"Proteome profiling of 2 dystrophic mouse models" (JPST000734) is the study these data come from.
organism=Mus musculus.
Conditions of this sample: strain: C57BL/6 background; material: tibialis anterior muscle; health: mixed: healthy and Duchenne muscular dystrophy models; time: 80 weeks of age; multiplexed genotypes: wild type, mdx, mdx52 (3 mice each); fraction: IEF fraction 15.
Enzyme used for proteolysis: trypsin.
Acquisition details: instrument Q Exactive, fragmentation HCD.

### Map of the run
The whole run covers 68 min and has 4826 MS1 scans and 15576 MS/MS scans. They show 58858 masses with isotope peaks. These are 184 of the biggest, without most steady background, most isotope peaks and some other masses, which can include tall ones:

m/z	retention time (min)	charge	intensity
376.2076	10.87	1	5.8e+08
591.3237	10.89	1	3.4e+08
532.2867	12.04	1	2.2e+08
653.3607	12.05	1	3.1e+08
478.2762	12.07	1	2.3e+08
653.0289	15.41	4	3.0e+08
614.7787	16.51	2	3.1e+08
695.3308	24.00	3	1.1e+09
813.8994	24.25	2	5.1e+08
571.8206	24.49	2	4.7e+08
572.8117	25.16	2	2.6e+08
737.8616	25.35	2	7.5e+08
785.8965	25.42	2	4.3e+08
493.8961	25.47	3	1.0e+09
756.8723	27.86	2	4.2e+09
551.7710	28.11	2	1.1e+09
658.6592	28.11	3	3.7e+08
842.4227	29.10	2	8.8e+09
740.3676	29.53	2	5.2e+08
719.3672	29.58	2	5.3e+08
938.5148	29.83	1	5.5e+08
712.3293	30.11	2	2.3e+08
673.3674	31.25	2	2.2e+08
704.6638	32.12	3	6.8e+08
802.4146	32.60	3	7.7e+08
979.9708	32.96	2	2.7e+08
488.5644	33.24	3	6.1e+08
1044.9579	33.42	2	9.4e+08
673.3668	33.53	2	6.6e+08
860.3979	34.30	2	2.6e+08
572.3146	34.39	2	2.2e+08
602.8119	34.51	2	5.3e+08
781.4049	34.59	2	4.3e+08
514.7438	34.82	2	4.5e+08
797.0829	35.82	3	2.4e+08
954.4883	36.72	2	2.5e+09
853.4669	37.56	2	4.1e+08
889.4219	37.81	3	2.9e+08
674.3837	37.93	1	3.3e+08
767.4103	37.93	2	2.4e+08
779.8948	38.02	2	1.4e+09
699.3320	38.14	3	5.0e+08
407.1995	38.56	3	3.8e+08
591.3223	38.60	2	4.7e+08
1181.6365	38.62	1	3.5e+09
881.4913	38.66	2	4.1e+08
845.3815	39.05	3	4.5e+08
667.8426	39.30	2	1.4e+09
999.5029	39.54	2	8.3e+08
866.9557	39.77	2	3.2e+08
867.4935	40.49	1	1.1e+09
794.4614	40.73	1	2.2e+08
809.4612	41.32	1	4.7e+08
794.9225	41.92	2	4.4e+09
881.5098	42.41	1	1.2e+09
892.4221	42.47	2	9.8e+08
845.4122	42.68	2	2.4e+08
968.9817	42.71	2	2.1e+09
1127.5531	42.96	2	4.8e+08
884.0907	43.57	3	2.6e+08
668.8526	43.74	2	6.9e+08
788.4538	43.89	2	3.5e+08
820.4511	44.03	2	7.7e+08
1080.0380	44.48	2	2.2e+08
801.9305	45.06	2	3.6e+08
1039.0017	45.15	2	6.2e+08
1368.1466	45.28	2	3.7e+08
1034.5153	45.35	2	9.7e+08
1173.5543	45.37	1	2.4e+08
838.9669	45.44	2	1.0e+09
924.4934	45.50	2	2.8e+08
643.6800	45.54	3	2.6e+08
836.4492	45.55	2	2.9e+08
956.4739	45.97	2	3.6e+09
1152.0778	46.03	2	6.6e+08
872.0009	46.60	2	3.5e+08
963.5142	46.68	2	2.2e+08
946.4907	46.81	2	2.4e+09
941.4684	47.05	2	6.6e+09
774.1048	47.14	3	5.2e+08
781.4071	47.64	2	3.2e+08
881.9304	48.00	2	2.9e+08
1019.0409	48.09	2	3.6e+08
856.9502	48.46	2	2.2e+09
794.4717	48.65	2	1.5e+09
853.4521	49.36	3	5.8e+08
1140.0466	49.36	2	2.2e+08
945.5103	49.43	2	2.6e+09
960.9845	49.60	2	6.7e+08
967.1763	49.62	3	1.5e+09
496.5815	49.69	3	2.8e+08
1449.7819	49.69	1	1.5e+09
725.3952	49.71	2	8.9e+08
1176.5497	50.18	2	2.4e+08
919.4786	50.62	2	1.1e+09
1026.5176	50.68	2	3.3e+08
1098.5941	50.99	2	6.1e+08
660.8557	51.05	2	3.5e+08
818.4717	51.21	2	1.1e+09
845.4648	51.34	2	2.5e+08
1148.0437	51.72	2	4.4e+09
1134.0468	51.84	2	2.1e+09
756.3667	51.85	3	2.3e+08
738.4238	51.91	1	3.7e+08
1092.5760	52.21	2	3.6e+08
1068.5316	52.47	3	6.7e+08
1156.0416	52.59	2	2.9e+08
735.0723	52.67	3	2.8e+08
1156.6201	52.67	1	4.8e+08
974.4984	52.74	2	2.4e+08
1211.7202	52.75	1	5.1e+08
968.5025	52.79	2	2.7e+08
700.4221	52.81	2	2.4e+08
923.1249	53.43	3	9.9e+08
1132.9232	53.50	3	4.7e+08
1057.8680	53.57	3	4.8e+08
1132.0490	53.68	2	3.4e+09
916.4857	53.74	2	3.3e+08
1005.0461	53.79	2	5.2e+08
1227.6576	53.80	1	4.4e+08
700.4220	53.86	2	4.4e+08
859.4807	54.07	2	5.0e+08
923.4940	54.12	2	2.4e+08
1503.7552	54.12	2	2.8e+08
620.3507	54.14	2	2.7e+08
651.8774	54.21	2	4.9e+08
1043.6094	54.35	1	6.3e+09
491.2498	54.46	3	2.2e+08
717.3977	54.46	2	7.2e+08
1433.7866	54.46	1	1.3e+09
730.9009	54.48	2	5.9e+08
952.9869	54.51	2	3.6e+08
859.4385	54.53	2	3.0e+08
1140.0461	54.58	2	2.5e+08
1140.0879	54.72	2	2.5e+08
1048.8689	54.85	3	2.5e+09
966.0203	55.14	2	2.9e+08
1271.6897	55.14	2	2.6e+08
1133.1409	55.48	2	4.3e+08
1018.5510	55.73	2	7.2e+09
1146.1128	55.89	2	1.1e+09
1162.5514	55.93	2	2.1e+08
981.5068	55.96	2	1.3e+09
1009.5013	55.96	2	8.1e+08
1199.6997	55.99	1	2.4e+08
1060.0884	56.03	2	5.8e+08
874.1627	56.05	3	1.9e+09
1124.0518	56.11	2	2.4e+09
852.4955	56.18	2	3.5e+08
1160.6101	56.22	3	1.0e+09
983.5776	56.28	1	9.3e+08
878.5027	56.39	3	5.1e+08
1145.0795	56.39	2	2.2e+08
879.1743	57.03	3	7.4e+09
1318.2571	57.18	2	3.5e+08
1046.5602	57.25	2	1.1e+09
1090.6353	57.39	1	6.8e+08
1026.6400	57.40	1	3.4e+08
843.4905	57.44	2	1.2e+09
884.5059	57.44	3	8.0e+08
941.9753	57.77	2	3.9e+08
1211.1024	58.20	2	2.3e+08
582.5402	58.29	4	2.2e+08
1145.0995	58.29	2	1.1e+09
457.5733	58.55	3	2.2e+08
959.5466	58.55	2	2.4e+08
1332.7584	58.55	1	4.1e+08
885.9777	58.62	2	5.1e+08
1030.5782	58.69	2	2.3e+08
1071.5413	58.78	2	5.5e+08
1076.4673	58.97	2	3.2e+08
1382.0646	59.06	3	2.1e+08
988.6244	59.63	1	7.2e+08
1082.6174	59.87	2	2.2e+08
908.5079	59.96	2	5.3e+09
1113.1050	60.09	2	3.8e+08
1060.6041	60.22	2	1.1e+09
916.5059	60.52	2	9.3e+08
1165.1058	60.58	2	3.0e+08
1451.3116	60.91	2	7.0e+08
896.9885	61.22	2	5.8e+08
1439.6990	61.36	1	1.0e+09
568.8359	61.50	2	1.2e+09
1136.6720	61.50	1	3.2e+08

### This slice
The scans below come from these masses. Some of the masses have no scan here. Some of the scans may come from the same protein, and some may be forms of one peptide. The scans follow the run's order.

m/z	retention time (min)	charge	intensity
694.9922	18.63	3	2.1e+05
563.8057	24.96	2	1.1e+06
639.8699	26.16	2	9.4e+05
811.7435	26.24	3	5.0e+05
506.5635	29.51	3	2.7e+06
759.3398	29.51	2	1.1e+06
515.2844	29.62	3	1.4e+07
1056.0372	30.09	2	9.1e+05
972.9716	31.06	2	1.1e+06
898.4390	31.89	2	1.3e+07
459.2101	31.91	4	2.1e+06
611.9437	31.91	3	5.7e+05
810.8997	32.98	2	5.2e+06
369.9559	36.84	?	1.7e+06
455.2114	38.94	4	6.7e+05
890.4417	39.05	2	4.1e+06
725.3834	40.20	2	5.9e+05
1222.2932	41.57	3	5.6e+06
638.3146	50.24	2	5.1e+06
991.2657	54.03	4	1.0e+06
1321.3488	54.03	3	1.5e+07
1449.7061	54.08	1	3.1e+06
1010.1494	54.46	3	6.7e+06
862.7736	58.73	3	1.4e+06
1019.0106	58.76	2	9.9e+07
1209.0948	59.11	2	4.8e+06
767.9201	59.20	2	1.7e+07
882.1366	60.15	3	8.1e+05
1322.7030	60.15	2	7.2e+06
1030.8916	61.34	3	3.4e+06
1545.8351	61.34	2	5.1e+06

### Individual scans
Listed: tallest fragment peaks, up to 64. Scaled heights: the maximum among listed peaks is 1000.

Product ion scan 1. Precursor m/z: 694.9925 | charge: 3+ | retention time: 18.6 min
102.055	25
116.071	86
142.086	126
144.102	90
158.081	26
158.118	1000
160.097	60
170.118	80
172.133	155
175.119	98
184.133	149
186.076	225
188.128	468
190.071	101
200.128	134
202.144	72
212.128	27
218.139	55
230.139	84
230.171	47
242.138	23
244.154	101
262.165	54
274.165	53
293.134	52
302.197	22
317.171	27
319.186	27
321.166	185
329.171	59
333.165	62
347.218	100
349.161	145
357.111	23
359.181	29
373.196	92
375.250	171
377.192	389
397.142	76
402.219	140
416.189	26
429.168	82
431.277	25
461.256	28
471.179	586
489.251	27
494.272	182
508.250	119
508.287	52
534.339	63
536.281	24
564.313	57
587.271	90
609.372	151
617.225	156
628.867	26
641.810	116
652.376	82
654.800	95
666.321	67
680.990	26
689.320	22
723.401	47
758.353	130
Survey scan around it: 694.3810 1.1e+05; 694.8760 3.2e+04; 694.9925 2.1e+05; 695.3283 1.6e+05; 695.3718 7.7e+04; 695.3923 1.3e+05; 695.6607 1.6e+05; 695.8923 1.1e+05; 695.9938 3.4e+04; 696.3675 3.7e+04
Peak labels:
  175.119 y1+
  230.171 tag ion
  402.219 b2+
  461.256 a3+
  489.251 b3+
  494.272 y4+
  587.271 b10++
  666.321 y6+
  758.353 b6+
Leading candidate: [TMT6plex]-GDSPGDSRGDSRGDFATR selected as M+1
Confidence: 0.65
Also possible: anything else (confidence 0.35)

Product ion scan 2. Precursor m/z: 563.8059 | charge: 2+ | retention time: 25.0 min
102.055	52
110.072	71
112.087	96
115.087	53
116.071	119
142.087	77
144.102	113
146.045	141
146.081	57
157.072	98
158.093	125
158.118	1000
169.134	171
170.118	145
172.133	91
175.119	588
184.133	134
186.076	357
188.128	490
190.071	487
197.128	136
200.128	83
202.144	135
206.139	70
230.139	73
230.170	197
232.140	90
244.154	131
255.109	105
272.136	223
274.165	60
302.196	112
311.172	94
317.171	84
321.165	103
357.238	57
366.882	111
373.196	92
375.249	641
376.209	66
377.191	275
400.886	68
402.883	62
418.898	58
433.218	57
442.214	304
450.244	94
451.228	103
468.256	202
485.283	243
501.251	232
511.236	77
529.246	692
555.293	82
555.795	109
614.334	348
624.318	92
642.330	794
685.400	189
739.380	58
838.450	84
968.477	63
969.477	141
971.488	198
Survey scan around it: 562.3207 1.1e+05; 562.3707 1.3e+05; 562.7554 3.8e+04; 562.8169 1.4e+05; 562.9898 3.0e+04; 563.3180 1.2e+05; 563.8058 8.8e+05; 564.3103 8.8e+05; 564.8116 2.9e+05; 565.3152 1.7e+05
Peak labels:
  112.087 imm(R-NH3)
  158.093 y1-NH3+
  175.119 y1+
  230.170 tag ion
  272.136 y2-NH3+
  311.172 internal-PVN
  442.214 b2+
  468.256 y4-NH3+
  485.283 y4+
  501.251 a3+
  511.236 b3-H2O+
  529.246 b3+
  555.293 precursor-NH3++
  555.795 precursor-NH3++ isotope
  614.334 a4+
  624.318 b4-H2O+
  642.330 b4+
  685.400 y6+
  739.380 b5+
  838.450 b6+
Leading candidate: [TMT6plex]-D[Dehydrated]DSIPVNR
Confidence: 0.45
Also possible: [TMT6plex]-DD[Dehydrated]SIPVNR (confidence 0.45)
Positional isomers that this scan does not fully resolve.

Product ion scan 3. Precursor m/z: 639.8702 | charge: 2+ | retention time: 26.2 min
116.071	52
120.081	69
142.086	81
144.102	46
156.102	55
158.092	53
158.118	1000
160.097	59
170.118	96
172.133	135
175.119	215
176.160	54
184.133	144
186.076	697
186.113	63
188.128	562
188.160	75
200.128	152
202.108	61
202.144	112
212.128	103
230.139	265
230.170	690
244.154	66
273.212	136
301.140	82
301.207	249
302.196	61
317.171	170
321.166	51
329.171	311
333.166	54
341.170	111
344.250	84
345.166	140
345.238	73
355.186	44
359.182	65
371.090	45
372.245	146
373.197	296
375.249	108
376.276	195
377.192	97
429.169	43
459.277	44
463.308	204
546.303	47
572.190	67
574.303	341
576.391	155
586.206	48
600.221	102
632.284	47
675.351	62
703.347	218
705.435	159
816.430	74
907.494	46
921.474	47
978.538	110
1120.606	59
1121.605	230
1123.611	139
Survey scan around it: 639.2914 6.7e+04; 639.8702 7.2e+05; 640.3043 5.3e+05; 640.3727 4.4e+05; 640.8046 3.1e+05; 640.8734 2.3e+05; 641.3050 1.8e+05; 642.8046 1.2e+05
Peak labels:
  230.170 tag ion
  273.212 a1+
  301.207 b1+
  344.250 a2+
  372.245 b2+
  376.276 y1+
  459.277 b3+
  463.308 y2+
  574.303 b4+
  576.391 y3+
  675.351 a5+
  703.347 b5+
  705.435 y4+
  816.430 b6+
  907.494 y6+
  978.538 y7+
Leading candidate: [TMT6plex]-AASDELSK[TMT6plex]
Confidence: 0.99

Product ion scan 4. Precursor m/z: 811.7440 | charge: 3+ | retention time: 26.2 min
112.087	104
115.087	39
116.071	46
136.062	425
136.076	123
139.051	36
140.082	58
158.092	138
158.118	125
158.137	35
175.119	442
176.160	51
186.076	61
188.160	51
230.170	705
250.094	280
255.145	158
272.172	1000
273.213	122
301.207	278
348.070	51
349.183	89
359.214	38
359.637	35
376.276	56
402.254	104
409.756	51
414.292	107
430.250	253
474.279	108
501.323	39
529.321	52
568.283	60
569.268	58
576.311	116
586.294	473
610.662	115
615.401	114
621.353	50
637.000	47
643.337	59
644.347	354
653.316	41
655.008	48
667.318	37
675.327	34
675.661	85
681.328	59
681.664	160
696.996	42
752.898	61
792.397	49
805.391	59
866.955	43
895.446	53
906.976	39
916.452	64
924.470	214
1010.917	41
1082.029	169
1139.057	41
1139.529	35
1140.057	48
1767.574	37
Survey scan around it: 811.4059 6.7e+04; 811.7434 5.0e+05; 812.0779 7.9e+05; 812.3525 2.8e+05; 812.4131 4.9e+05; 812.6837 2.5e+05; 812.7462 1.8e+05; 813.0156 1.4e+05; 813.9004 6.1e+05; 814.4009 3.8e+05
Peak labels:
  112.087 imm(R-NH3)
  158.092 y1-NH3+
  175.119 y1+
  230.170 tag ion
  255.145 y2-NH3+
  272.172 y2+
  273.213 a1+
  301.207 b1+
  402.254 a2+
  430.250 b2+
  501.323 a3+
  529.321 b3+
  568.283 y5-H2O+
  569.268 y5-NH3+
  586.294 y5+
  644.347 b4+
  752.898 b10++
  866.955 b12++
  895.446 y14++
  924.470 b13++
Leading candidate: [TMT6plex]-AEVDTESGEK[TMT6plex]VEDQGEPR
Confidence: 0.99

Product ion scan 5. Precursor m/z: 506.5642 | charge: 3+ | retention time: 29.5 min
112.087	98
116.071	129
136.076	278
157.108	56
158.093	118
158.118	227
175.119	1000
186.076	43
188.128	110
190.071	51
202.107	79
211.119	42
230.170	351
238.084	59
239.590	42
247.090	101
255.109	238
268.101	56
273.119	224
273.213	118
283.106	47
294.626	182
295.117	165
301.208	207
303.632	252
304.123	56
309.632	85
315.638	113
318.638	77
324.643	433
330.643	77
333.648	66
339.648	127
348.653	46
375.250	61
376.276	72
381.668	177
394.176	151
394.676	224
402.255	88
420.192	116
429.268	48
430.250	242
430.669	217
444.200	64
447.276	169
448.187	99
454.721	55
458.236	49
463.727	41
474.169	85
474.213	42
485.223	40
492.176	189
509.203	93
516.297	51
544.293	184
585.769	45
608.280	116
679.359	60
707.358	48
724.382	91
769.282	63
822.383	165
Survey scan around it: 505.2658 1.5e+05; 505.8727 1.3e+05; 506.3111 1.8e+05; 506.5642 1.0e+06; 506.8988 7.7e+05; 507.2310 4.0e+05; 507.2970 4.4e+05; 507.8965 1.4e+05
Peak labels:
  112.087 imm(R-NH3)
  136.076 imm(Y)
  157.108 y1-H2O+
  158.093 y1-NH3+
  175.119 y1+
  230.170 tag ion
  239.590 y4-H2O++
  273.213 a1+
  283.106 y5-H2O++
  301.208 b1+
  339.648 y6-H2O++
  348.653 y6++
  402.255 a2+
  430.250 b2+
  516.297 a3+
  544.293 b3+
  679.359 a4+
  707.358 b4+
  822.383 b5+
Leading candidate: [TMT6plex]-AENYDISPADR and a calcium ion in place of two protons (+37.947 Da), position not fixed by the fragments
Confidence: 0.90

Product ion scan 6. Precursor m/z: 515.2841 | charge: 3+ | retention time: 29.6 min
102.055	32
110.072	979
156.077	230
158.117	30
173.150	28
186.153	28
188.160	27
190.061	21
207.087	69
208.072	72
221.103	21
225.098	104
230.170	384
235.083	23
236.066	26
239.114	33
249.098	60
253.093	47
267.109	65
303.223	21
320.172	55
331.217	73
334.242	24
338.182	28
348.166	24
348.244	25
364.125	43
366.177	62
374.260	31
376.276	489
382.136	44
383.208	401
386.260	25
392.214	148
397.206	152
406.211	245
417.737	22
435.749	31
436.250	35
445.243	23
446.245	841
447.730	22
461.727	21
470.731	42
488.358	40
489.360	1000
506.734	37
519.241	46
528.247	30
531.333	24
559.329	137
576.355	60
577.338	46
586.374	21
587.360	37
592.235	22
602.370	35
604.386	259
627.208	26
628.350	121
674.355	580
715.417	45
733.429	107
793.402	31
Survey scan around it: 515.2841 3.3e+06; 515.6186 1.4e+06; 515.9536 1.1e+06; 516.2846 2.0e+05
Peak labels:
  102.055 imm(E)
  110.072 imm(H)
  225.098 internal-DH-CO
  230.170 tag ion
  239.114 internal-HE-CO
  249.098 internal-HE-H2O
  253.093 internal-DH
  267.109 internal-HE
  331.217 a1+
  364.125 internal-DHE-H2O
  366.177 internal-IDH
  376.276 y1+
  382.136 internal-DHE
  397.206 b5-H2O++
  406.211 b5++
  435.749 y4++
  446.245 b2+
  461.727 b6-H2O++
  470.731 b6++
  531.333 a3+
  559.329 b3+
  586.374 y2-H2O+
  587.360 y2-NH3+
  604.386 y2+
  674.355 b4+
  715.417 y3-H2O+
  733.429 y3+
  793.402 b5-H2O+
Leading candidate: [TMT6plex]-ESIDHEK[Succinyl]K[TMT6plex]
Confidence: 0.90

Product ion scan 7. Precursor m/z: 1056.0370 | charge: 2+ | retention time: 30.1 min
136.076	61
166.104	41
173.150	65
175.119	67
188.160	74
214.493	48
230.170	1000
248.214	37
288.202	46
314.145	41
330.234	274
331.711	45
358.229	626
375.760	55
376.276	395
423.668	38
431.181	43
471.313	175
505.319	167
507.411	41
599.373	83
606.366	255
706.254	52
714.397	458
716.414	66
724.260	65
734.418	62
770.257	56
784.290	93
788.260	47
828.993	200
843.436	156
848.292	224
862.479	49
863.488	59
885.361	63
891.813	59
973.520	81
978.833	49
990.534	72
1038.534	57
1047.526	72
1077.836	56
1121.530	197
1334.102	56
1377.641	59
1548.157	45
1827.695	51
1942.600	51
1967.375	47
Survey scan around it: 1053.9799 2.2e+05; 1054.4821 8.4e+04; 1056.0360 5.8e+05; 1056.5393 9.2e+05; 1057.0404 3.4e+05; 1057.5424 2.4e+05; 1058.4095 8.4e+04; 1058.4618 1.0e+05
Peak labels:
  136.076 imm(Y)
  230.170 tag ion
  330.234 a1+
  358.229 b1+
  376.276 y1+
  471.313 b2+
  505.319 y2+
  599.373 b3+
  606.366 y3+
  714.397 b4+
  716.414 y4-H2O+
  734.418 y4+
  843.436 b5+
  862.479 y5+
  973.520 y6-NH3+
  990.534 y6+
  1047.526 precursor-NH3++
  1121.530 b7+
  1377.641 b9+
Leading candidate: [TMT6plex]-QLQDEYDQQQTEK[TMT6plex]
Confidence: 0.99

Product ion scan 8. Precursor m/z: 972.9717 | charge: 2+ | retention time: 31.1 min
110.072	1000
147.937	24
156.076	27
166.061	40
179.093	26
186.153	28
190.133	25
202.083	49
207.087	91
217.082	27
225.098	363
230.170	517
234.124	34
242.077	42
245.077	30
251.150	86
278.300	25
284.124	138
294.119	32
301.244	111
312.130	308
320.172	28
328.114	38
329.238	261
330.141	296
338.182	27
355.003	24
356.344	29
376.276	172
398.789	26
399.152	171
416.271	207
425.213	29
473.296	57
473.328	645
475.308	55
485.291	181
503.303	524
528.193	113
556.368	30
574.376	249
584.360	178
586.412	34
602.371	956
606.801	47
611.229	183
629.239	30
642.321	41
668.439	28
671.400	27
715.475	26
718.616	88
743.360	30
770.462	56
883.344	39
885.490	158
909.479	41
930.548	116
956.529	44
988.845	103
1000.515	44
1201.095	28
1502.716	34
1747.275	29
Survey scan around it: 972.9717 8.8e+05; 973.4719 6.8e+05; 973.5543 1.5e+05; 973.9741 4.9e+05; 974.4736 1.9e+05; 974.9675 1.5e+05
Peak labels:
  110.072 imm(H)
  202.083 internal-NS
  207.087 internal-HS-H2O
  217.082 internal-DE-CO
  225.098 internal-HS
  230.170 tag ion
  245.077 internal-DE
  251.150 internal-IH
  284.124 internal-PAD
  301.244 a1+
  312.130 y3-H2O+
  320.172 internal-SIH-H2O
  329.238 b1+
  330.141 y3+
  338.182 internal-SIH
  399.152 internal-PADD
  416.271 b2+
  425.213 y4-H2O+
  475.308 a3+
  485.291 b3-H2O+
  503.303 b3+
  528.193 internal-PADDE
  574.376 a4+
  584.360 b4-H2O+
  602.371 b4+
  629.239 internal-PADDET
  770.462 b6+
  885.490 b7+
  1000.515 b8+
  1502.716 b13+
Leading candidate: [TMT6plex]-VSSVPADDETANSIHSS
Confidence: 0.99

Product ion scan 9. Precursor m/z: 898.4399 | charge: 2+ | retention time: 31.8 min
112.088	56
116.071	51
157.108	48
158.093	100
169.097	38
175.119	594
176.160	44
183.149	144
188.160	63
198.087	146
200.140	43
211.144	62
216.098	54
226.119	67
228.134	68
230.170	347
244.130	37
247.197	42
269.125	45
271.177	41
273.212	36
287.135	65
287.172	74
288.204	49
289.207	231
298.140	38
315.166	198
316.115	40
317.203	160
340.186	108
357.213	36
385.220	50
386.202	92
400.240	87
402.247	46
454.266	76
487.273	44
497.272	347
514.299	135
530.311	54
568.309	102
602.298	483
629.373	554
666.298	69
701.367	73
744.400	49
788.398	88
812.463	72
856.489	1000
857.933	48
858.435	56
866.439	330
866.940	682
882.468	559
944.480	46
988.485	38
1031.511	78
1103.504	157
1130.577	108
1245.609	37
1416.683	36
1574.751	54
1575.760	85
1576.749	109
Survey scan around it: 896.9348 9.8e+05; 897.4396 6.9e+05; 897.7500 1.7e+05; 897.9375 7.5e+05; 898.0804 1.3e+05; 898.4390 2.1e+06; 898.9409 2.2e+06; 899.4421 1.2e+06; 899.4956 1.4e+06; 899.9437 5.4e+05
Peak labels:
  112.088 imm(R-NH3)
  157.108 y1-H2O+
  158.093 y1-NH3+
  175.119 y1+
  230.170 tag ion
  271.177 y2-NH3+
  288.204 y2+
  289.207 a1+
  316.115 internal-AED
  317.203 b1+
  385.220 y3-NH3+
  400.240 b2-CH4SO+
  402.247 y3+
  487.273 b3-CH4SO+
  602.298 b4-CH4SO+
  629.373 y5+
  666.298 b4+
  701.367 b5-CH4SO+
  744.400 y6+
  788.398 b6-CH4SO+
  866.439 precursor-CH4SO++
  866.940 precursor-CH4SO++ isotope
  944.480 y8+
  988.485 b8-CH4SO+
  1031.511 y9+
  1103.504 b9-CH4SO+
  1130.577 y10+
  1245.609 y11+
Leading candidate: [TMT6plex]-SM[Oxidation]SDVSAEDVQNLR
Confidence: 0.99

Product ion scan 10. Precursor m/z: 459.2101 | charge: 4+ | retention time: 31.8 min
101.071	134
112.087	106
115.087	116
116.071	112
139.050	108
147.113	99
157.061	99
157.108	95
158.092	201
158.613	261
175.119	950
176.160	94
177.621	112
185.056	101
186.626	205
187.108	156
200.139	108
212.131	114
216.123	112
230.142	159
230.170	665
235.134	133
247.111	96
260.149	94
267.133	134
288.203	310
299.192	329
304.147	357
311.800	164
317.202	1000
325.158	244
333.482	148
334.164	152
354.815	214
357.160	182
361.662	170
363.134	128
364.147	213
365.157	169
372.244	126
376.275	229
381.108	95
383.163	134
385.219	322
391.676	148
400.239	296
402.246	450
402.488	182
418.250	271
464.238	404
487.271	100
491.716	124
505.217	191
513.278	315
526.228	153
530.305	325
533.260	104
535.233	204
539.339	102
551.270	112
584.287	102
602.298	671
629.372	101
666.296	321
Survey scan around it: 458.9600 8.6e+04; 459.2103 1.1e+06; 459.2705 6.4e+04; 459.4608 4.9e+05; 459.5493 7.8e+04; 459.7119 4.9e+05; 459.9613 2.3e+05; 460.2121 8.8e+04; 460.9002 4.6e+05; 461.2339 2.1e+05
Compared with scan 9, the neutral mass is about 37.95 Da heavier. Shared peaks include that scan's b1+, b4+, y1+, y2+, y3+ and y5+.
Peak labels:
  101.071 imm(Q)
  112.087 imm(R-NH3)
  157.108 y1-H2O+
  158.092 y1-NH3+
  175.119 y1+
  187.108 internal-VS
  230.170 tag ion
  288.203 y2+
  317.202 b1+
  381.108 internal-D[Cation:Ca]VQ
  383.163 y6-NH3++
  385.219 y3-NH3+
  391.676 y6++
  400.239 b2-CH4SO+
  402.246 y3+
  464.238 b2+
  487.271 b3-CH4SO+
  491.716 y8++
  513.278 y4-NH3+
  526.228 y9-H2O++
  530.305 y4+
  533.260 b3-H2O+
  535.233 y9++
  551.270 b3+
  602.298 b4-CH4SO+
  629.372 y5+
  666.296 b4+
Leading candidate: [TMT6plex]-SM[Oxidation]SDVSAEDVQNLR with a calcium ion in place of two protons (+37.947 Da); the site is not settled
Confidence: 0.90

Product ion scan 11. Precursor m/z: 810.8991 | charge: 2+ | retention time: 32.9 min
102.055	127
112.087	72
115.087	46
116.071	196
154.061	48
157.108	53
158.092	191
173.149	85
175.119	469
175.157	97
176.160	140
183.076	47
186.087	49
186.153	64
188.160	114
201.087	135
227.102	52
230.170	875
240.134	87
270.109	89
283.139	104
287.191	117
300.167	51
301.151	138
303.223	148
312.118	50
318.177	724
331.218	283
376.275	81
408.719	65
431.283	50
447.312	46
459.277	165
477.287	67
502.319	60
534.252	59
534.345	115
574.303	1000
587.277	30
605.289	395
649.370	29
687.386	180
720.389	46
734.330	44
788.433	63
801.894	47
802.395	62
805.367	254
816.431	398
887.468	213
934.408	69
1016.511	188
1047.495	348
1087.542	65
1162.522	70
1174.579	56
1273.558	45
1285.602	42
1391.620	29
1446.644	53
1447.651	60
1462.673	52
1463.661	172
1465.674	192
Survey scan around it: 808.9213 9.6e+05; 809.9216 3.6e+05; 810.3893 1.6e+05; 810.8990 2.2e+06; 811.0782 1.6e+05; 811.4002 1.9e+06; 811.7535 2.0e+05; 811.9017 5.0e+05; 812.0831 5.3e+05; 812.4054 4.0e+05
Peak labels:
  102.055 imm(E)
  112.087 imm(R-NH3)
  157.108 y1-H2O+
  158.092 y1-NH3+
  175.119 y1+
  183.076 internal-EA-H2O
  201.087 internal-EA
  230.170 tag ion
  300.167 y2-H2O+
  301.151 y2-NH3+
  303.223 a1+
  318.177 y2+
  331.218 b1+
  431.283 a2+
  459.277 b2+
  534.252 y4+
  574.303 b3+
  587.277 y5-H2O+
  605.289 y5+
  687.386 b4+
  734.330 y6+
  788.433 a5+
  801.894 precursor-H2O++
  802.395 precursor-H2O++ isotope
  805.367 y7+
  816.431 b5+
  887.468 b6+
  934.408 y8+
  1016.511 b7+
  1047.495 y9+
  1087.542 b8+
  1162.522 y10+
  1174.579 b9+
  1273.558 y11-NH3+
  1285.602 b10-H2O+
Leading candidate: [TMT6plex]-TQDIEAEASEE[Methyl]R
Confidence: 0.90

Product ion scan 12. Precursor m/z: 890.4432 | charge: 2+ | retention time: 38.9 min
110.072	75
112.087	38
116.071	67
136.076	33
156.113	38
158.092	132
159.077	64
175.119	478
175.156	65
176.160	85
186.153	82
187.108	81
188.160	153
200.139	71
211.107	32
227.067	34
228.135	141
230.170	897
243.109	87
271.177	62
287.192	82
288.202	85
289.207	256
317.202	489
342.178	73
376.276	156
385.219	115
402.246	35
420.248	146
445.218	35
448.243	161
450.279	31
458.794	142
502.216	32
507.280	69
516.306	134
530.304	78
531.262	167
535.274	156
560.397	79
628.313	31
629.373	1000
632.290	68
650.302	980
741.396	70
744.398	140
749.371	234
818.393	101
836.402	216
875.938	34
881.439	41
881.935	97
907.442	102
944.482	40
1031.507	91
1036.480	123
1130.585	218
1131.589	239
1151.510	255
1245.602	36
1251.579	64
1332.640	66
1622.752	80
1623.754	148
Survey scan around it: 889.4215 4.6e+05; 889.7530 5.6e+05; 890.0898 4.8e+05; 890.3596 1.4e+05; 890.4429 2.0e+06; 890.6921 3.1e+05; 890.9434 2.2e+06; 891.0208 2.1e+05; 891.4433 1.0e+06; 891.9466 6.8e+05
Relative to scan 9, this peptide measures about 15.99 Da lighter. The peaks in common include that scan's y2+, y3+, y5+, y6+, y8+, y9+, y10+ and y11+. Moved by the same mass: that scan's b4+ to 650.302.
Peak labels:
  112.087 imm(R-NH3)
  158.092 y1-NH3+
  159.077 internal-SA
  175.119 y1+
  187.108 internal-VS
  200.139 internal-VQ-CO
  228.135 internal-VQ
  230.170 tag ion
  243.109 internal-QN
  271.177 y2-NH3+
  288.202 y2+
  289.207 a1+
  317.202 b1+
  342.178 internal-VQN
  385.219 y3-NH3+
  402.246 y3+
  420.248 a2+
  448.243 b2+
  507.280 a3+
  530.304 y4+
  535.274 b3+
  629.373 y5+
  632.290 b4-H2O+
  650.302 b4+
  744.398 y6+
  749.371 b5+
  818.393 b6-H2O+
  836.402 b6+
  881.439 precursor-H2O++
  881.935 precursor-NH3++
  907.442 b7+
  944.482 y8+
  1031.507 y9+
  1036.480 b8+
  1130.585 y10+
  1131.589 y10+ isotope
  1151.510 b9+
  1245.602 y11+
  1332.640 y12+
Leading candidate: [TMT6plex]-SMSDVSAEDVQNLR
Confidence: 0.99

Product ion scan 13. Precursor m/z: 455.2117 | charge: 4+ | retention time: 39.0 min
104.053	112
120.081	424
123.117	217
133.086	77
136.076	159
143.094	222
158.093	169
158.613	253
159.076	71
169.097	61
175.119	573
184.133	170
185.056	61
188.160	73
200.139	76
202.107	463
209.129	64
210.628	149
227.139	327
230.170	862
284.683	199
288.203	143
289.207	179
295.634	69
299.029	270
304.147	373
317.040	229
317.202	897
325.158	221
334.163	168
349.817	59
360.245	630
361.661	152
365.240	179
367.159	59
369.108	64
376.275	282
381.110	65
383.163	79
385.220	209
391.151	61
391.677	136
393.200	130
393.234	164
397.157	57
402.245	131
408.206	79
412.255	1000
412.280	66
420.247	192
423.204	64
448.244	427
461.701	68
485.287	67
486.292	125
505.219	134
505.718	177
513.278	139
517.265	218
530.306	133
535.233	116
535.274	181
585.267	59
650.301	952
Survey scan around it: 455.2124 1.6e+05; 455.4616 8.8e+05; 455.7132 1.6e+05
Against scan 10, this peptide measures about 15.99 Da lighter. The peaks in common include that scan's b1+, y1+, y2+, y3+, y4+, y6++ and y9++. Shifted by that mass: that scan's b2+ to 448.244, b3+ to 535.274, b4+ to 650.301.
Peak labels:
  104.053 imm(M)
  158.093 y1-NH3+
  175.119 y1+
  230.170 tag ion
  288.203 y2+
  289.207 a1+
  317.202 b1+
  381.110 internal-D[Cation:Ca]VQ
  383.163 y6-NH3++
  385.220 y3-NH3+
  391.677 y6++
  402.245 y3+
  420.247 a2+
  448.244 b2+
  513.278 y4-NH3+
  517.265 b3-H2O+
  530.306 y4+
  535.233 y9++
  535.274 b3+
  650.301 b4+
Leading candidate: [TMT6plex]-SMSDVSAEDVQNLR with a calcium ion in place of two protons (+37.947 Da) (unlocalised)
Confidence: 0.90

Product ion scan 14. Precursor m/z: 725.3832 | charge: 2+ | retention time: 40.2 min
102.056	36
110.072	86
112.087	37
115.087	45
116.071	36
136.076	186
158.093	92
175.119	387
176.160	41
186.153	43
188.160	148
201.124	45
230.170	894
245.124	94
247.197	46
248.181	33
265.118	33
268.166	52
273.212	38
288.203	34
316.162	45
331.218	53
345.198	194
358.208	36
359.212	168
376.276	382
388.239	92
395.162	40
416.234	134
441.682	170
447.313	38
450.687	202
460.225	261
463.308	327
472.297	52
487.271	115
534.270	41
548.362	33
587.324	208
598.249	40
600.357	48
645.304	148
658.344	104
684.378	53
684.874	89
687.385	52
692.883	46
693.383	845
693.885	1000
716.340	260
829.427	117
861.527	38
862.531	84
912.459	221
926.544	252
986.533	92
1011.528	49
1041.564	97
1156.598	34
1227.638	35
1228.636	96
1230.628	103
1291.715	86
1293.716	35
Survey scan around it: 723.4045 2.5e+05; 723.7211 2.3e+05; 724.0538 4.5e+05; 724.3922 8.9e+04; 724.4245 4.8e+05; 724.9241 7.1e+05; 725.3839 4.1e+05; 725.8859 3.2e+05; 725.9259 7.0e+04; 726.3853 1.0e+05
Peak labels:
  112.087 imm(R-NH3)
  158.093 y1-NH3+
  175.119 y1+
  230.170 tag ion
  245.124 y2-NH3+
  345.198 b1+
  358.208 y3-NH3+
  460.225 b2+
  645.304 b4+
  693.383 precursor-CH4SO++
  693.885 precursor-CH4SO++ isotope
  716.340 b5+
  829.427 b6+
  912.459 b7-CH4SO+
  926.544 y9-CH4SO+
  1011.528 b8-CH4SO+
  1041.564 y10-CH4SO+
Leading candidate: [TMT6plex]-DDGQALM[Oxidation]VLSR
Confidence: 0.99

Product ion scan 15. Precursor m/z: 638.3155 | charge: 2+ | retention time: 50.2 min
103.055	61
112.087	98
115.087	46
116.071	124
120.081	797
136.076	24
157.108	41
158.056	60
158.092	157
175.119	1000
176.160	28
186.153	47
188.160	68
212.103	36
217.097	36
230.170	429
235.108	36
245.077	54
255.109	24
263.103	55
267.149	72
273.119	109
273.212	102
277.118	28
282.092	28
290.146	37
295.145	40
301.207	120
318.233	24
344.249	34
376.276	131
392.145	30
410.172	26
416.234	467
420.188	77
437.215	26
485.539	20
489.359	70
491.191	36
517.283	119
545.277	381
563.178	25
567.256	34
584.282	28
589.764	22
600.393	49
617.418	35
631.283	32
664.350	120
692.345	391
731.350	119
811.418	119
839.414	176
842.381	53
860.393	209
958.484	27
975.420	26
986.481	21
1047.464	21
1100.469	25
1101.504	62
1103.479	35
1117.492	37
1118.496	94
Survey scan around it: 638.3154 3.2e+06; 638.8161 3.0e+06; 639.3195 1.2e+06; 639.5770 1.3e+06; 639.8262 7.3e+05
Peak labels:
  112.087 imm(R-NH3)
  120.081 imm(F)
  157.108 y1-H2O+
  158.092 y1-NH3+
  175.119 y1+
  230.170 tag ion
  235.108 internal-FD-CO
  245.077 internal-DE
  263.103 internal-FD
  267.149 internal-FF-CO
  273.119 y2-NH3+
  273.212 a1+
  277.118 internal-EF
  290.146 y2+
  295.145 internal-FF
  301.207 b1+
  392.145 internal-DEF
  410.172 internal-FFD
  416.234 b2+
  420.188 y3-NH3+
  437.215 y3+
  517.283 a3+
  545.277 b3+
  567.256 y4-NH3+
  584.282 y4+
  664.350 a4+
  692.345 b4+
  731.350 y5+
  811.418 a5+
  839.414 b5+
  842.381 y6-H2O+
  860.393 y6+
  958.484 a6+
  975.420 y7+
  986.481 b6+
  1101.504 b7+
Leading candidate: [TMT6plex]-ADEFFFDR
Confidence: 0.99

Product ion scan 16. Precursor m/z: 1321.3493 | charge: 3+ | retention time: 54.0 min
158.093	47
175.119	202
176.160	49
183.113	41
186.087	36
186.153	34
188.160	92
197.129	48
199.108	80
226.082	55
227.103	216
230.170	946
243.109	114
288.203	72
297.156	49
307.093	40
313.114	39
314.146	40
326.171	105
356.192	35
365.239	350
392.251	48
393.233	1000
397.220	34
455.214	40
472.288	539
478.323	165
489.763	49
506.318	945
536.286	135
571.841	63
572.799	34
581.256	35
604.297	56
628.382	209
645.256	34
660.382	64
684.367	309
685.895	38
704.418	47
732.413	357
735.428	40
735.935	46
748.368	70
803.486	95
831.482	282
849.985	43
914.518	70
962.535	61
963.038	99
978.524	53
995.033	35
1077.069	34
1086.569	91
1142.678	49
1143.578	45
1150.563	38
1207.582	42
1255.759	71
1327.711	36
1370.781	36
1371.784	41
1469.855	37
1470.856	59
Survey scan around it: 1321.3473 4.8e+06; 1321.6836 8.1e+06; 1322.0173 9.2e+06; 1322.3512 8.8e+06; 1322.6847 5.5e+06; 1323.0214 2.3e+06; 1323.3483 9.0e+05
Peak labels:
  158.093 y1-NH3+
  175.119 y1+
  186.087 internal-AN
  199.108 internal-PE-CO
  227.103 internal-PE
  230.170 tag ion
  243.109 internal-NQ
  288.203 y2+
  314.146 internal-ANQ
  326.171 internal-PEV
  356.192 internal-NQI
  365.239 a1+
  393.233 b1+
  455.214 internal-PEVE
  472.288 y4-CH4SO+
  478.323 a2+
  506.318 b2+
  536.286 y4+
  628.382 y9-CH4SO++
  645.256 internal-PEVM[Oxidation]GD
  660.382 y9++
  684.367 y6-CH4SO+
  704.418 a4+
  732.413 b4+
  748.368 y6+
  803.486 a5+
  831.482 b5+
  914.518 b6-CH4SO+
  978.524 b6+
  1086.569 b8-CH4SO+
  1142.678 y8-CH4SO+
  1150.563 b8+
  1207.582 b9+
  1255.759 y9-CH4SO+
  1327.711 b11-CH4SO+
  1370.781 y10-CH4SO+
  1371.784 y10-CH4SO+ isotope
  1469.855 y11-CH4SO+
  1470.856 y11-CH4SO+ isotope
Leading candidate: [TMT6plex]-YLPEVM[Oxidation]GDGLANQINNPEVEVDITK[TMT6plex]PDM[Oxidation]TIR
Confidence: 0.90

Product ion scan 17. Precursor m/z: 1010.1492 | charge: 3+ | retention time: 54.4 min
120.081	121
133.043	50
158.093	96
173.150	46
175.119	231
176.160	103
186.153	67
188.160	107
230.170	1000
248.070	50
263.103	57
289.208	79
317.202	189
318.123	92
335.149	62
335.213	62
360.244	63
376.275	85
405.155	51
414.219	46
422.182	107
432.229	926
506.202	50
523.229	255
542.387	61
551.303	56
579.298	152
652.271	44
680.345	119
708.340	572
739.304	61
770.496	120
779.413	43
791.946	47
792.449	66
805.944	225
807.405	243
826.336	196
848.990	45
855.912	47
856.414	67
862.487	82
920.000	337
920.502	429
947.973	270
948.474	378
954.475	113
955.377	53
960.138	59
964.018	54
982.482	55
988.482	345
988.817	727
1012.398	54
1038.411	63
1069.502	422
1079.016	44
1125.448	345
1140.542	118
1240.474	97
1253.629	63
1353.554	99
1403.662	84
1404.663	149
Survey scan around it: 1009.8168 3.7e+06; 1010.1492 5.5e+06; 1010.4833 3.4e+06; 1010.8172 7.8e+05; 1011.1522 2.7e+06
Peak labels:
  120.081 imm(F)
  133.043 imm(C(cam))
  158.093 y1-NH3+
  175.119 y1+
  230.170 tag ion
  248.070 internal-SC[Carbamidomethyl]
  263.103 internal-DF
  289.208 a1+
  317.202 b1+
  318.123 y2-NH3+
  335.149 y2+
  405.155 y3-NH3+
  414.219 b2-H2O+
  422.182 y3+
  432.229 b2+
  506.202 y4-NH3+
  523.229 y4+
  542.387 internal-ALK[TMT6plex]
  551.303 a3+
  579.298 b3+
  652.271 y5+
  680.345 a4+
  708.340 b4+
  739.304 y6+
  779.413 a5+
  805.944 b10++
  807.405 b5+
  826.336 y7+
  862.487 b11++
  920.000 b12++
  920.502 b12++ isotope
  954.475 b6+
  955.377 y8+
  988.482 precursor-CH4SO+++
  988.817 precursor-CH4SO+++ isotope
  1038.411 y9-CH4SO+
  1069.502 b7+
  1125.448 y10-CH4SO+
  1140.542 b8+
  1240.474 y11-CH4SO+
  1253.629 b9+
  1353.554 y12-CH4SO+
Leading candidate: [TMT6plex]-SDFEVFDALK[TMT6plex]LDSM[Oxidation]ESSETSC[Carbamidomethyl]R selected as M+1
Confidence: 0.99

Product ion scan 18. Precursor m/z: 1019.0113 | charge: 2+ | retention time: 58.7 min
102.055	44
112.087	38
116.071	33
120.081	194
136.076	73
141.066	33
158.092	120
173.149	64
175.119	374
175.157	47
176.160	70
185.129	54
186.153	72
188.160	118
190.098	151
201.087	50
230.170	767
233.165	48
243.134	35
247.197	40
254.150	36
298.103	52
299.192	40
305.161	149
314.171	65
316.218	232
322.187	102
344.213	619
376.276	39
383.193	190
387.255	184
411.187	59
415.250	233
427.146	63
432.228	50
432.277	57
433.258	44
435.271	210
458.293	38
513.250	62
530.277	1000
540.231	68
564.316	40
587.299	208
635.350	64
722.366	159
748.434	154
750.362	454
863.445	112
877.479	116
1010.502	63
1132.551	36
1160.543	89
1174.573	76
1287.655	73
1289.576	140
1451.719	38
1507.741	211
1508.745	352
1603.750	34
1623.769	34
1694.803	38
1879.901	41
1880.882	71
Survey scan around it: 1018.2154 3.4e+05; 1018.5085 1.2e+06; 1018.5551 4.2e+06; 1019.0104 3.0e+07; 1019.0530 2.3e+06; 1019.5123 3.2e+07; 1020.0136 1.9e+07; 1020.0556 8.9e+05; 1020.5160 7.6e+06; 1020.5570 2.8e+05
Peak labels:
  102.055 imm(E)
  112.087 imm(R-NH3)
  120.081 imm(F)
  136.076 imm(Y)
  158.092 y1-NH3+
  175.119 y1+
  185.129 internal-LA
  201.087 internal-AE
  230.170 tag ion
  243.134 internal-EL
  298.103 internal-D[Dehydrated]AE
  305.161 y2-NH3+
  314.171 internal-ELA
  316.218 a1+
  322.187 y2+
  344.213 b1+
  387.255 a2+
  411.187 internal-ID[Dehydrated]AE
  415.250 b2+
  427.146 internal-D[Dehydrated]AEE
  435.271 y3+
  513.250 b3-NH3+
  530.277 b3+
  564.316 y4+
  587.299 b4+
  635.350 y5+
  722.366 a5+
  748.434 y6+
  750.362 b5+
  863.445 b6+
  877.479 y7+
  1010.502 precursor-NH3++
  1132.551 a9+
  1160.543 b9+
  1174.573 y10+
  1287.655 y11+
  1289.576 b10+
  1507.741 y13+
  1508.745 y13+ isotope
Leading candidate: [TMT6plex]-NADGYID[Dehydrated]AEELAEIFR
Confidence: 0.75
Also possible: [TMT6plex]-NADGYIDAE[Dehydrated]ELAEIFR (confidence 0.10)
Positional isomers that this scan does not fully resolve.

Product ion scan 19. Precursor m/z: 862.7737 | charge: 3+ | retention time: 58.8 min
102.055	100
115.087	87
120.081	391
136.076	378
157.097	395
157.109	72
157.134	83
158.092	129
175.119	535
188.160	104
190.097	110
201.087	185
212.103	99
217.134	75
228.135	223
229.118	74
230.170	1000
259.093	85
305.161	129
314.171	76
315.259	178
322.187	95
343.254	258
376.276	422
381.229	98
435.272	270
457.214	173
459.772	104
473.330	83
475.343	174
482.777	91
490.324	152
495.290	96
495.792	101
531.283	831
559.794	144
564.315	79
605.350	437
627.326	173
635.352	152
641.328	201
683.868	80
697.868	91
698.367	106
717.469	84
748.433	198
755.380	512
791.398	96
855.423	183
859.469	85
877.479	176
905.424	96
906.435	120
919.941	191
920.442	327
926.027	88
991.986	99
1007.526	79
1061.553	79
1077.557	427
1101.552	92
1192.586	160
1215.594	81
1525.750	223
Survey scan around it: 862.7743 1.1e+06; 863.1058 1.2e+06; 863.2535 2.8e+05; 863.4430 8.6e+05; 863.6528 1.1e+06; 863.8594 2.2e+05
Peak labels:
  102.055 imm(E)
  120.081 imm(F)
  136.076 imm(Y)
  157.109 y1-H2O+
  158.092 y1-NH3+
  175.119 y1+
  201.087 internal-AE
  229.118 internal-ID
  230.170 tag ion
  259.093 internal-EE
  305.161 y2-NH3+
  314.171 internal-ELA
  315.259 a1+
  322.187 y2+
  343.254 b1+
  381.229 b4++
  435.272 y3+
  457.214 internal-DRNA
  490.324 b2+
  531.283 b7++
  559.794 b8++
  564.315 y4+
  605.350 b3+
  635.352 y5+
  641.328 b9++
  697.868 b10++
  698.367 b10++ isotope
  748.433 y6+
  755.380 b11++
  855.423 b13++
  859.469 y7-H2O+
  877.479 y7+
  919.941 b14++
  920.442 b14++ isotope
  1061.553 b7+
  1077.557 y9+
  1101.552 b8-NH3+
  1192.586 y10+
  1525.750 y13+
Leading candidate: [TMT6plex]-IFDRNADGYIDAEELAEIFR
Confidence: 0.99

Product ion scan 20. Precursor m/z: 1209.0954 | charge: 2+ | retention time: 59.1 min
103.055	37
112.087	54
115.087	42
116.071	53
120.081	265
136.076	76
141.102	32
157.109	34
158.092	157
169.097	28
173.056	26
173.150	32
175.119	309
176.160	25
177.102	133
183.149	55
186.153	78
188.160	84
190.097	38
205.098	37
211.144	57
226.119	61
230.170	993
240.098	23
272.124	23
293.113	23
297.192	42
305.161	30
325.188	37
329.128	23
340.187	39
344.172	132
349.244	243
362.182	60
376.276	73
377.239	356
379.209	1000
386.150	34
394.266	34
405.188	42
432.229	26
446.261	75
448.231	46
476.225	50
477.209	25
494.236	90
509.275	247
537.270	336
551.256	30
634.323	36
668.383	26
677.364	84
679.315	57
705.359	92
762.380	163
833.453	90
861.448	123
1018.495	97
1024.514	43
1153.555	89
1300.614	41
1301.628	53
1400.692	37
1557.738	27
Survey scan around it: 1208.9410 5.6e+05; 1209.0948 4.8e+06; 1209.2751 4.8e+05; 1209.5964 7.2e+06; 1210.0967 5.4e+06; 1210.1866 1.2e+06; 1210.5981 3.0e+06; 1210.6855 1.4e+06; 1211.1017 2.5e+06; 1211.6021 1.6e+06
Peak labels:
  112.087 imm(R-NH3)
  120.081 imm(F)
  136.076 imm(Y)
  141.102 internal-PA-CO
  157.109 y1-H2O+
  158.092 y1-NH3+
  169.097 internal-PA
  173.056 internal-GD
  175.119 y1+
  177.102 internal-GF-CO
  183.149 internal-PL-CO
  205.098 internal-GF
  211.144 internal-PL
  226.119 internal-PAG
  230.170 tag ion
  293.113 internal-YE
  305.161 y2-NH3+
  325.188 internal-PAGV
  329.128 internal-C[Carbamidomethyl]PA
  340.187 internal-PLE
  349.244 a1+
  362.182 y3-NH3+
  377.239 b1+
  379.209 y3+
  386.150 internal-C[Carbamidomethyl]PAG
  476.225 y4-H2O+
  477.209 y4-NH3+
  494.236 y4+
  509.275 a2+
  537.270 b2+
  551.256 y5+
  634.323 b3+
  677.364 a4+
  679.315 y6+
  705.359 b4+
  762.380 b5+
  833.453 a6+
  861.448 b6+
  1018.495 y9+
  1024.514 b7+
  1153.555 b8+
  1300.614 b9+
  1301.628 b9+ isotope
Leading candidate: [TMT6plex]-FC[Carbamidomethyl]PAGVYEFVPLEQGDGFR
Confidence: 0.99

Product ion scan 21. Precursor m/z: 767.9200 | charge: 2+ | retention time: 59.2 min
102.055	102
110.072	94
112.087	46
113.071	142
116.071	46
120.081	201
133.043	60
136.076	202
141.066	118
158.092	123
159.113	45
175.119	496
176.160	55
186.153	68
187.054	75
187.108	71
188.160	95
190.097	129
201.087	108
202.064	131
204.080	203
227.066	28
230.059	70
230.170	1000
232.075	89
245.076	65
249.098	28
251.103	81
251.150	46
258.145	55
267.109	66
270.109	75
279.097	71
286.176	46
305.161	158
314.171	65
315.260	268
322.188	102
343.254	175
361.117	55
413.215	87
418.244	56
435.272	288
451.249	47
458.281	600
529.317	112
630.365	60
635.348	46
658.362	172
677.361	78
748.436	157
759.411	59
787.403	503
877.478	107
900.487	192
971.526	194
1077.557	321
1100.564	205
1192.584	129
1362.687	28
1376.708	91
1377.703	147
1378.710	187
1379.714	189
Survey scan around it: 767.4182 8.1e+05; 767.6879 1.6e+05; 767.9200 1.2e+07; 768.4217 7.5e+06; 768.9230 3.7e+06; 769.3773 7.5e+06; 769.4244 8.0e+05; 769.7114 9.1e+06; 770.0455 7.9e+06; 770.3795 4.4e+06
Compared with scan 19, the neutral mass is about 1051.47 Da lighter. Recurring here: scan 19's y1+, y2+, y3+, y5+, y6+, y7+, y9+ and y10+.
Peak labels:
  102.055 imm(E)
  112.087 imm(R-NH3)
  120.081 imm(F)
  158.092 y1-NH3+
  175.119 y1+
  201.087 internal-AE
  230.170 tag ion
  305.161 y2-NH3+
  314.171 internal-ELA
  315.260 a1+
  322.188 y2+
  343.254 b1+
  418.244 y3-NH3+
  435.272 y3+
  458.281 b2+
  529.317 b3+
  630.365 a4+
  635.348 y5+
  658.362 b4+
  748.436 y6+
  759.411 precursor-NH3++
  787.403 b5+
  877.478 y7+
  900.487 b6+
  971.526 b7+
  1077.557 y9+
  1100.564 b8+
  1192.584 y10+
Leading candidate: [TMT6plex]-IDAEELAEIFR
Confidence: 0.99

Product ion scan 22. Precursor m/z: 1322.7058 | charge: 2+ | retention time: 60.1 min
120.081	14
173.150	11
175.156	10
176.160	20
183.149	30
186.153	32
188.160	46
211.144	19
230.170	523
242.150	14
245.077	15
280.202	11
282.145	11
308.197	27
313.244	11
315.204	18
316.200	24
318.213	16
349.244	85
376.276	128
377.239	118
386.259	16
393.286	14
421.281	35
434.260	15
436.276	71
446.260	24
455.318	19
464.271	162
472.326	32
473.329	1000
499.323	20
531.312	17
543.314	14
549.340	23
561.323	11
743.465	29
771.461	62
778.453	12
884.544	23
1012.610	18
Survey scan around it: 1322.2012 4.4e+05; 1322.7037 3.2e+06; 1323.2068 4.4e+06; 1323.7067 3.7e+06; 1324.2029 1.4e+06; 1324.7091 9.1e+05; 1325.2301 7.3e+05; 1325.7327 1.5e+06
Peak labels:
  120.081 imm(F)
  183.149 internal-PI-CO
  211.144 internal-PI
  230.170 tag ion
  242.150 internal-LQ
  245.077 internal-DE
  282.145 internal-SPP
  308.197 internal-PPI
  349.244 a1+
  376.276 y1+
  377.239 b1+
  421.281 internal-PPIL
  436.276 a2+
  446.260 b2-H2O+
  455.318 y2-H2O+
  464.271 b2+
  473.329 y2+
  543.314 b3-H2O+
  549.340 internal-PPILQ
  561.323 b3+
  743.465 a5+
  771.461 b5+
  884.544 b6+
  1012.610 b7+
Leading candidate: [TMT6plex]-FSPPILQLDEVDFYYDPK[TMT6plex]
Confidence: 0.90

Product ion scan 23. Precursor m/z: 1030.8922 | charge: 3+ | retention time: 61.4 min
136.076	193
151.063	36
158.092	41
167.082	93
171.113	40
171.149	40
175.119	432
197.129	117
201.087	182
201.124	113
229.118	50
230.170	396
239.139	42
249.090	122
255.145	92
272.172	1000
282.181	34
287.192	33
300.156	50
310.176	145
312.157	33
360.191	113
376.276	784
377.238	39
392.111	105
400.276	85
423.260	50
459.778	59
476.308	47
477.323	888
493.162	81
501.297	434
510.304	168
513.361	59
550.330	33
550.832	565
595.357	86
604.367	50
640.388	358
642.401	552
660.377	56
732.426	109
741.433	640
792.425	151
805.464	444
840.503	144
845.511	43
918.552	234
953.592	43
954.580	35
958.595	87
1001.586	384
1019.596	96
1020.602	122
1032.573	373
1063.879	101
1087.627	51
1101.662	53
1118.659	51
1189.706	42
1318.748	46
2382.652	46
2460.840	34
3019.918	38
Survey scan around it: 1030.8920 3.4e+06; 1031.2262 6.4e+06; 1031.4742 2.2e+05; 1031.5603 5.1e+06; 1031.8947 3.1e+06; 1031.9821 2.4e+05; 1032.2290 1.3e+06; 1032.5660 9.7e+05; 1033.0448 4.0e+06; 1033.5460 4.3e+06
Peak labels:
  136.076 imm(Y)
  171.113 internal-VA
  201.087 internal-AE
  201.124 internal-TV
  229.118 internal-EV
  230.170 tag ion
  249.090 internal-TM[Oxidation]
  287.192 b1+
  300.156 internal-VAE
  376.276 y1+
  392.111 internal-M[Oxidation]ED
  400.276 b2+
  477.323 y2+
  493.162 internal-TM[Oxidation]ED
  513.361 b3+
  640.388 y3+
  642.401 b4+
  741.433 y4+
  805.464 b5+
  840.503 y5+
  918.552 b6+
  953.592 y6+
  1001.586 b7-H2O+
  1019.596 b7+
  1020.602 b7+ isotope
  1118.659 b8+
  1189.706 b9+
  1318.748 b10+
Leading candidate: [TMT6plex]-GILEYLTVAEVVETM[Oxidation]EDLVTYTK[TMT6plex]
Confidence: 0.99

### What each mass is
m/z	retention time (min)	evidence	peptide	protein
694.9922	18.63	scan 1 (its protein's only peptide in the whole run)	[TMT6plex]-GDSPGDSRGDSRGDFATR selected as M+1 (uncertain)	Fga, if the peptide is right (rests on one peptide)
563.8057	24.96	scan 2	[TMT6plex]-D[Dehydrated]DSIPVNR (site uncertain)	Etfdh
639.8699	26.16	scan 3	[TMT6plex]-AASDELSK[TMT6plex]	Vcl
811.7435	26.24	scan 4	[TMT6plex]-AEVDTESGEK[TMT6plex]VEDQGEPR	Srl
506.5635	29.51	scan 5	[TMT6plex]-AENYDISPADR + a calcium ion in place of two protons (+37.947 Da) (site open)	Uba1
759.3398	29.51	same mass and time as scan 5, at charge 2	[TMT6plex]-AENYDISPADR and a calcium ion in place of two protons (+37.947 Da), position not fixed by the fragments	Uba1
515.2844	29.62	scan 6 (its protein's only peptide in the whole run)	[TMT6plex]-ESIDHEK[Succinyl]K[TMT6plex]	Rps6ka3 (rests on one peptide)
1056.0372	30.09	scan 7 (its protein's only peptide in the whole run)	[TMT6plex]-QLQDEYDQQQTEK[TMT6plex]	Rbsn (rests on one peptide)
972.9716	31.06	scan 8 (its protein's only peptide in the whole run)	[TMT6plex]-VSSVPADDETANSIHSS	Dph6 (rests on one peptide)
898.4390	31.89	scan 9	[TMT6plex]-SM[Oxidation]SDVSAEDVQNLR	Lmo7
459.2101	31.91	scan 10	[TMT6plex]-SM[Oxidation]SDVSAEDVQNLR and a calcium ion in place of two protons (+37.947 Da), position not fixed by the fragments	Lmo7
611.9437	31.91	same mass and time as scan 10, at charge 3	[TMT6plex]-SM[Oxidation]SDVSAEDVQNLR plus a calcium ion in place of two protons (+37.947 Da), site not determined	Lmo7
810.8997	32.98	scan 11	[TMT6plex]-TQDIEAEASEE[Methyl]R	Srl
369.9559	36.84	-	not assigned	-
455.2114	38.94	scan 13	[TMT6plex]-SMSDVSAEDVQNLR plus a calcium ion in place of two protons (+37.947 Da), site not determined	Lmo7
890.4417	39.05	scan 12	[TMT6plex]-SMSDVSAEDVQNLR	Lmo7
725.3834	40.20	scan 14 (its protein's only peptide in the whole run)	[TMT6plex]-DDGQALM[Oxidation]VLSR	Tbc1d8 (rests on one peptide)
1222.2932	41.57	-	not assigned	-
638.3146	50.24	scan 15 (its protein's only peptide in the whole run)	[TMT6plex]-ADEFFFDR	Kcnc1 (rests on one peptide)
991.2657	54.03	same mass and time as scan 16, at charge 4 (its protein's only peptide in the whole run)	[TMT6plex]-YLPEVM[Oxidation]GDGLANQINNPEVEVDITK[TMT6plex]PDM[Oxidation]TIR	Gpc1 (rests on one peptide)
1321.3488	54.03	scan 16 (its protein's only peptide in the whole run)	[TMT6plex]-YLPEVM[Oxidation]GDGLANQINNPEVEVDITK[TMT6plex]PDM[Oxidation]TIR	Gpc1 (rests on one peptide)
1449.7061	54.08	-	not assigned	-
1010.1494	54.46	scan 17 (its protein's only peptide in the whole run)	[TMT6plex]-SDFEVFDALK[TMT6plex]LDSM[Oxidation]ESSETSC[Carbamidomethyl]R selected as M+1	Prkab2 (rests on one peptide)
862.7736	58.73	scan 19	[TMT6plex]-IFDRNADGYIDAEELAEIFR	Tnnc2
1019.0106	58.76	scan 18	[TMT6plex]-NADGYID[Dehydrated]AEELAEIFR (site uncertain)	Tnnc2
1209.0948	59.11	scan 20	[TMT6plex]-FC[Carbamidomethyl]PAGVYEFVPLEQGDGFR	Etfdh
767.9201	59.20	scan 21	[TMT6plex]-IDAEELAEIFR	Tnnc2
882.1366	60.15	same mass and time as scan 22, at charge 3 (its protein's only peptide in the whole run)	[TMT6plex]-FSPPILQLDEVDFYYDPK[TMT6plex]	Abcf3 (rests on one peptide)
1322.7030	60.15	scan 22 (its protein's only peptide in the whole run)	[TMT6plex]-FSPPILQLDEVDFYYDPK[TMT6plex]	Abcf3 (rests on one peptide)
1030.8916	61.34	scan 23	[TMT6plex]-GILEYLTVAEVVETM[Oxidation]EDLVTYTK[TMT6plex]	Vcl
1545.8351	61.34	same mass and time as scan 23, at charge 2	[TMT6plex]-GILEYLTVAEVVETM[Oxidation]EDLVTYTK[TMT6plex]	Vcl

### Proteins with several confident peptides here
- Scans 2 and 20: 2 peptides of Electron transfer flavoprotein-ubiquinone oxidoreductase, mitochondrial (Etfdh, Q921G7). These scans cover residues 540-547 and 559-577 of its 616 residues.
- Scans 3 and 23: 2 peptides of Vinculin (Vcl, Q64727). These scans cover residues 140-162 and 785-792 of its 1066 residues.
- Scans 4 and 11: 2 peptides of Isoform 2 of Sarcalumenin (Srl, Q7TQ48-1). These scans cover residues 298-315 and 434-445 of its 910 residues.
- Scans 18, 19 and 21: 3 peptides of Troponin C, skeletal muscle (Tnnc2, P20801). These scans cover residues 102-121 of its 160 residues.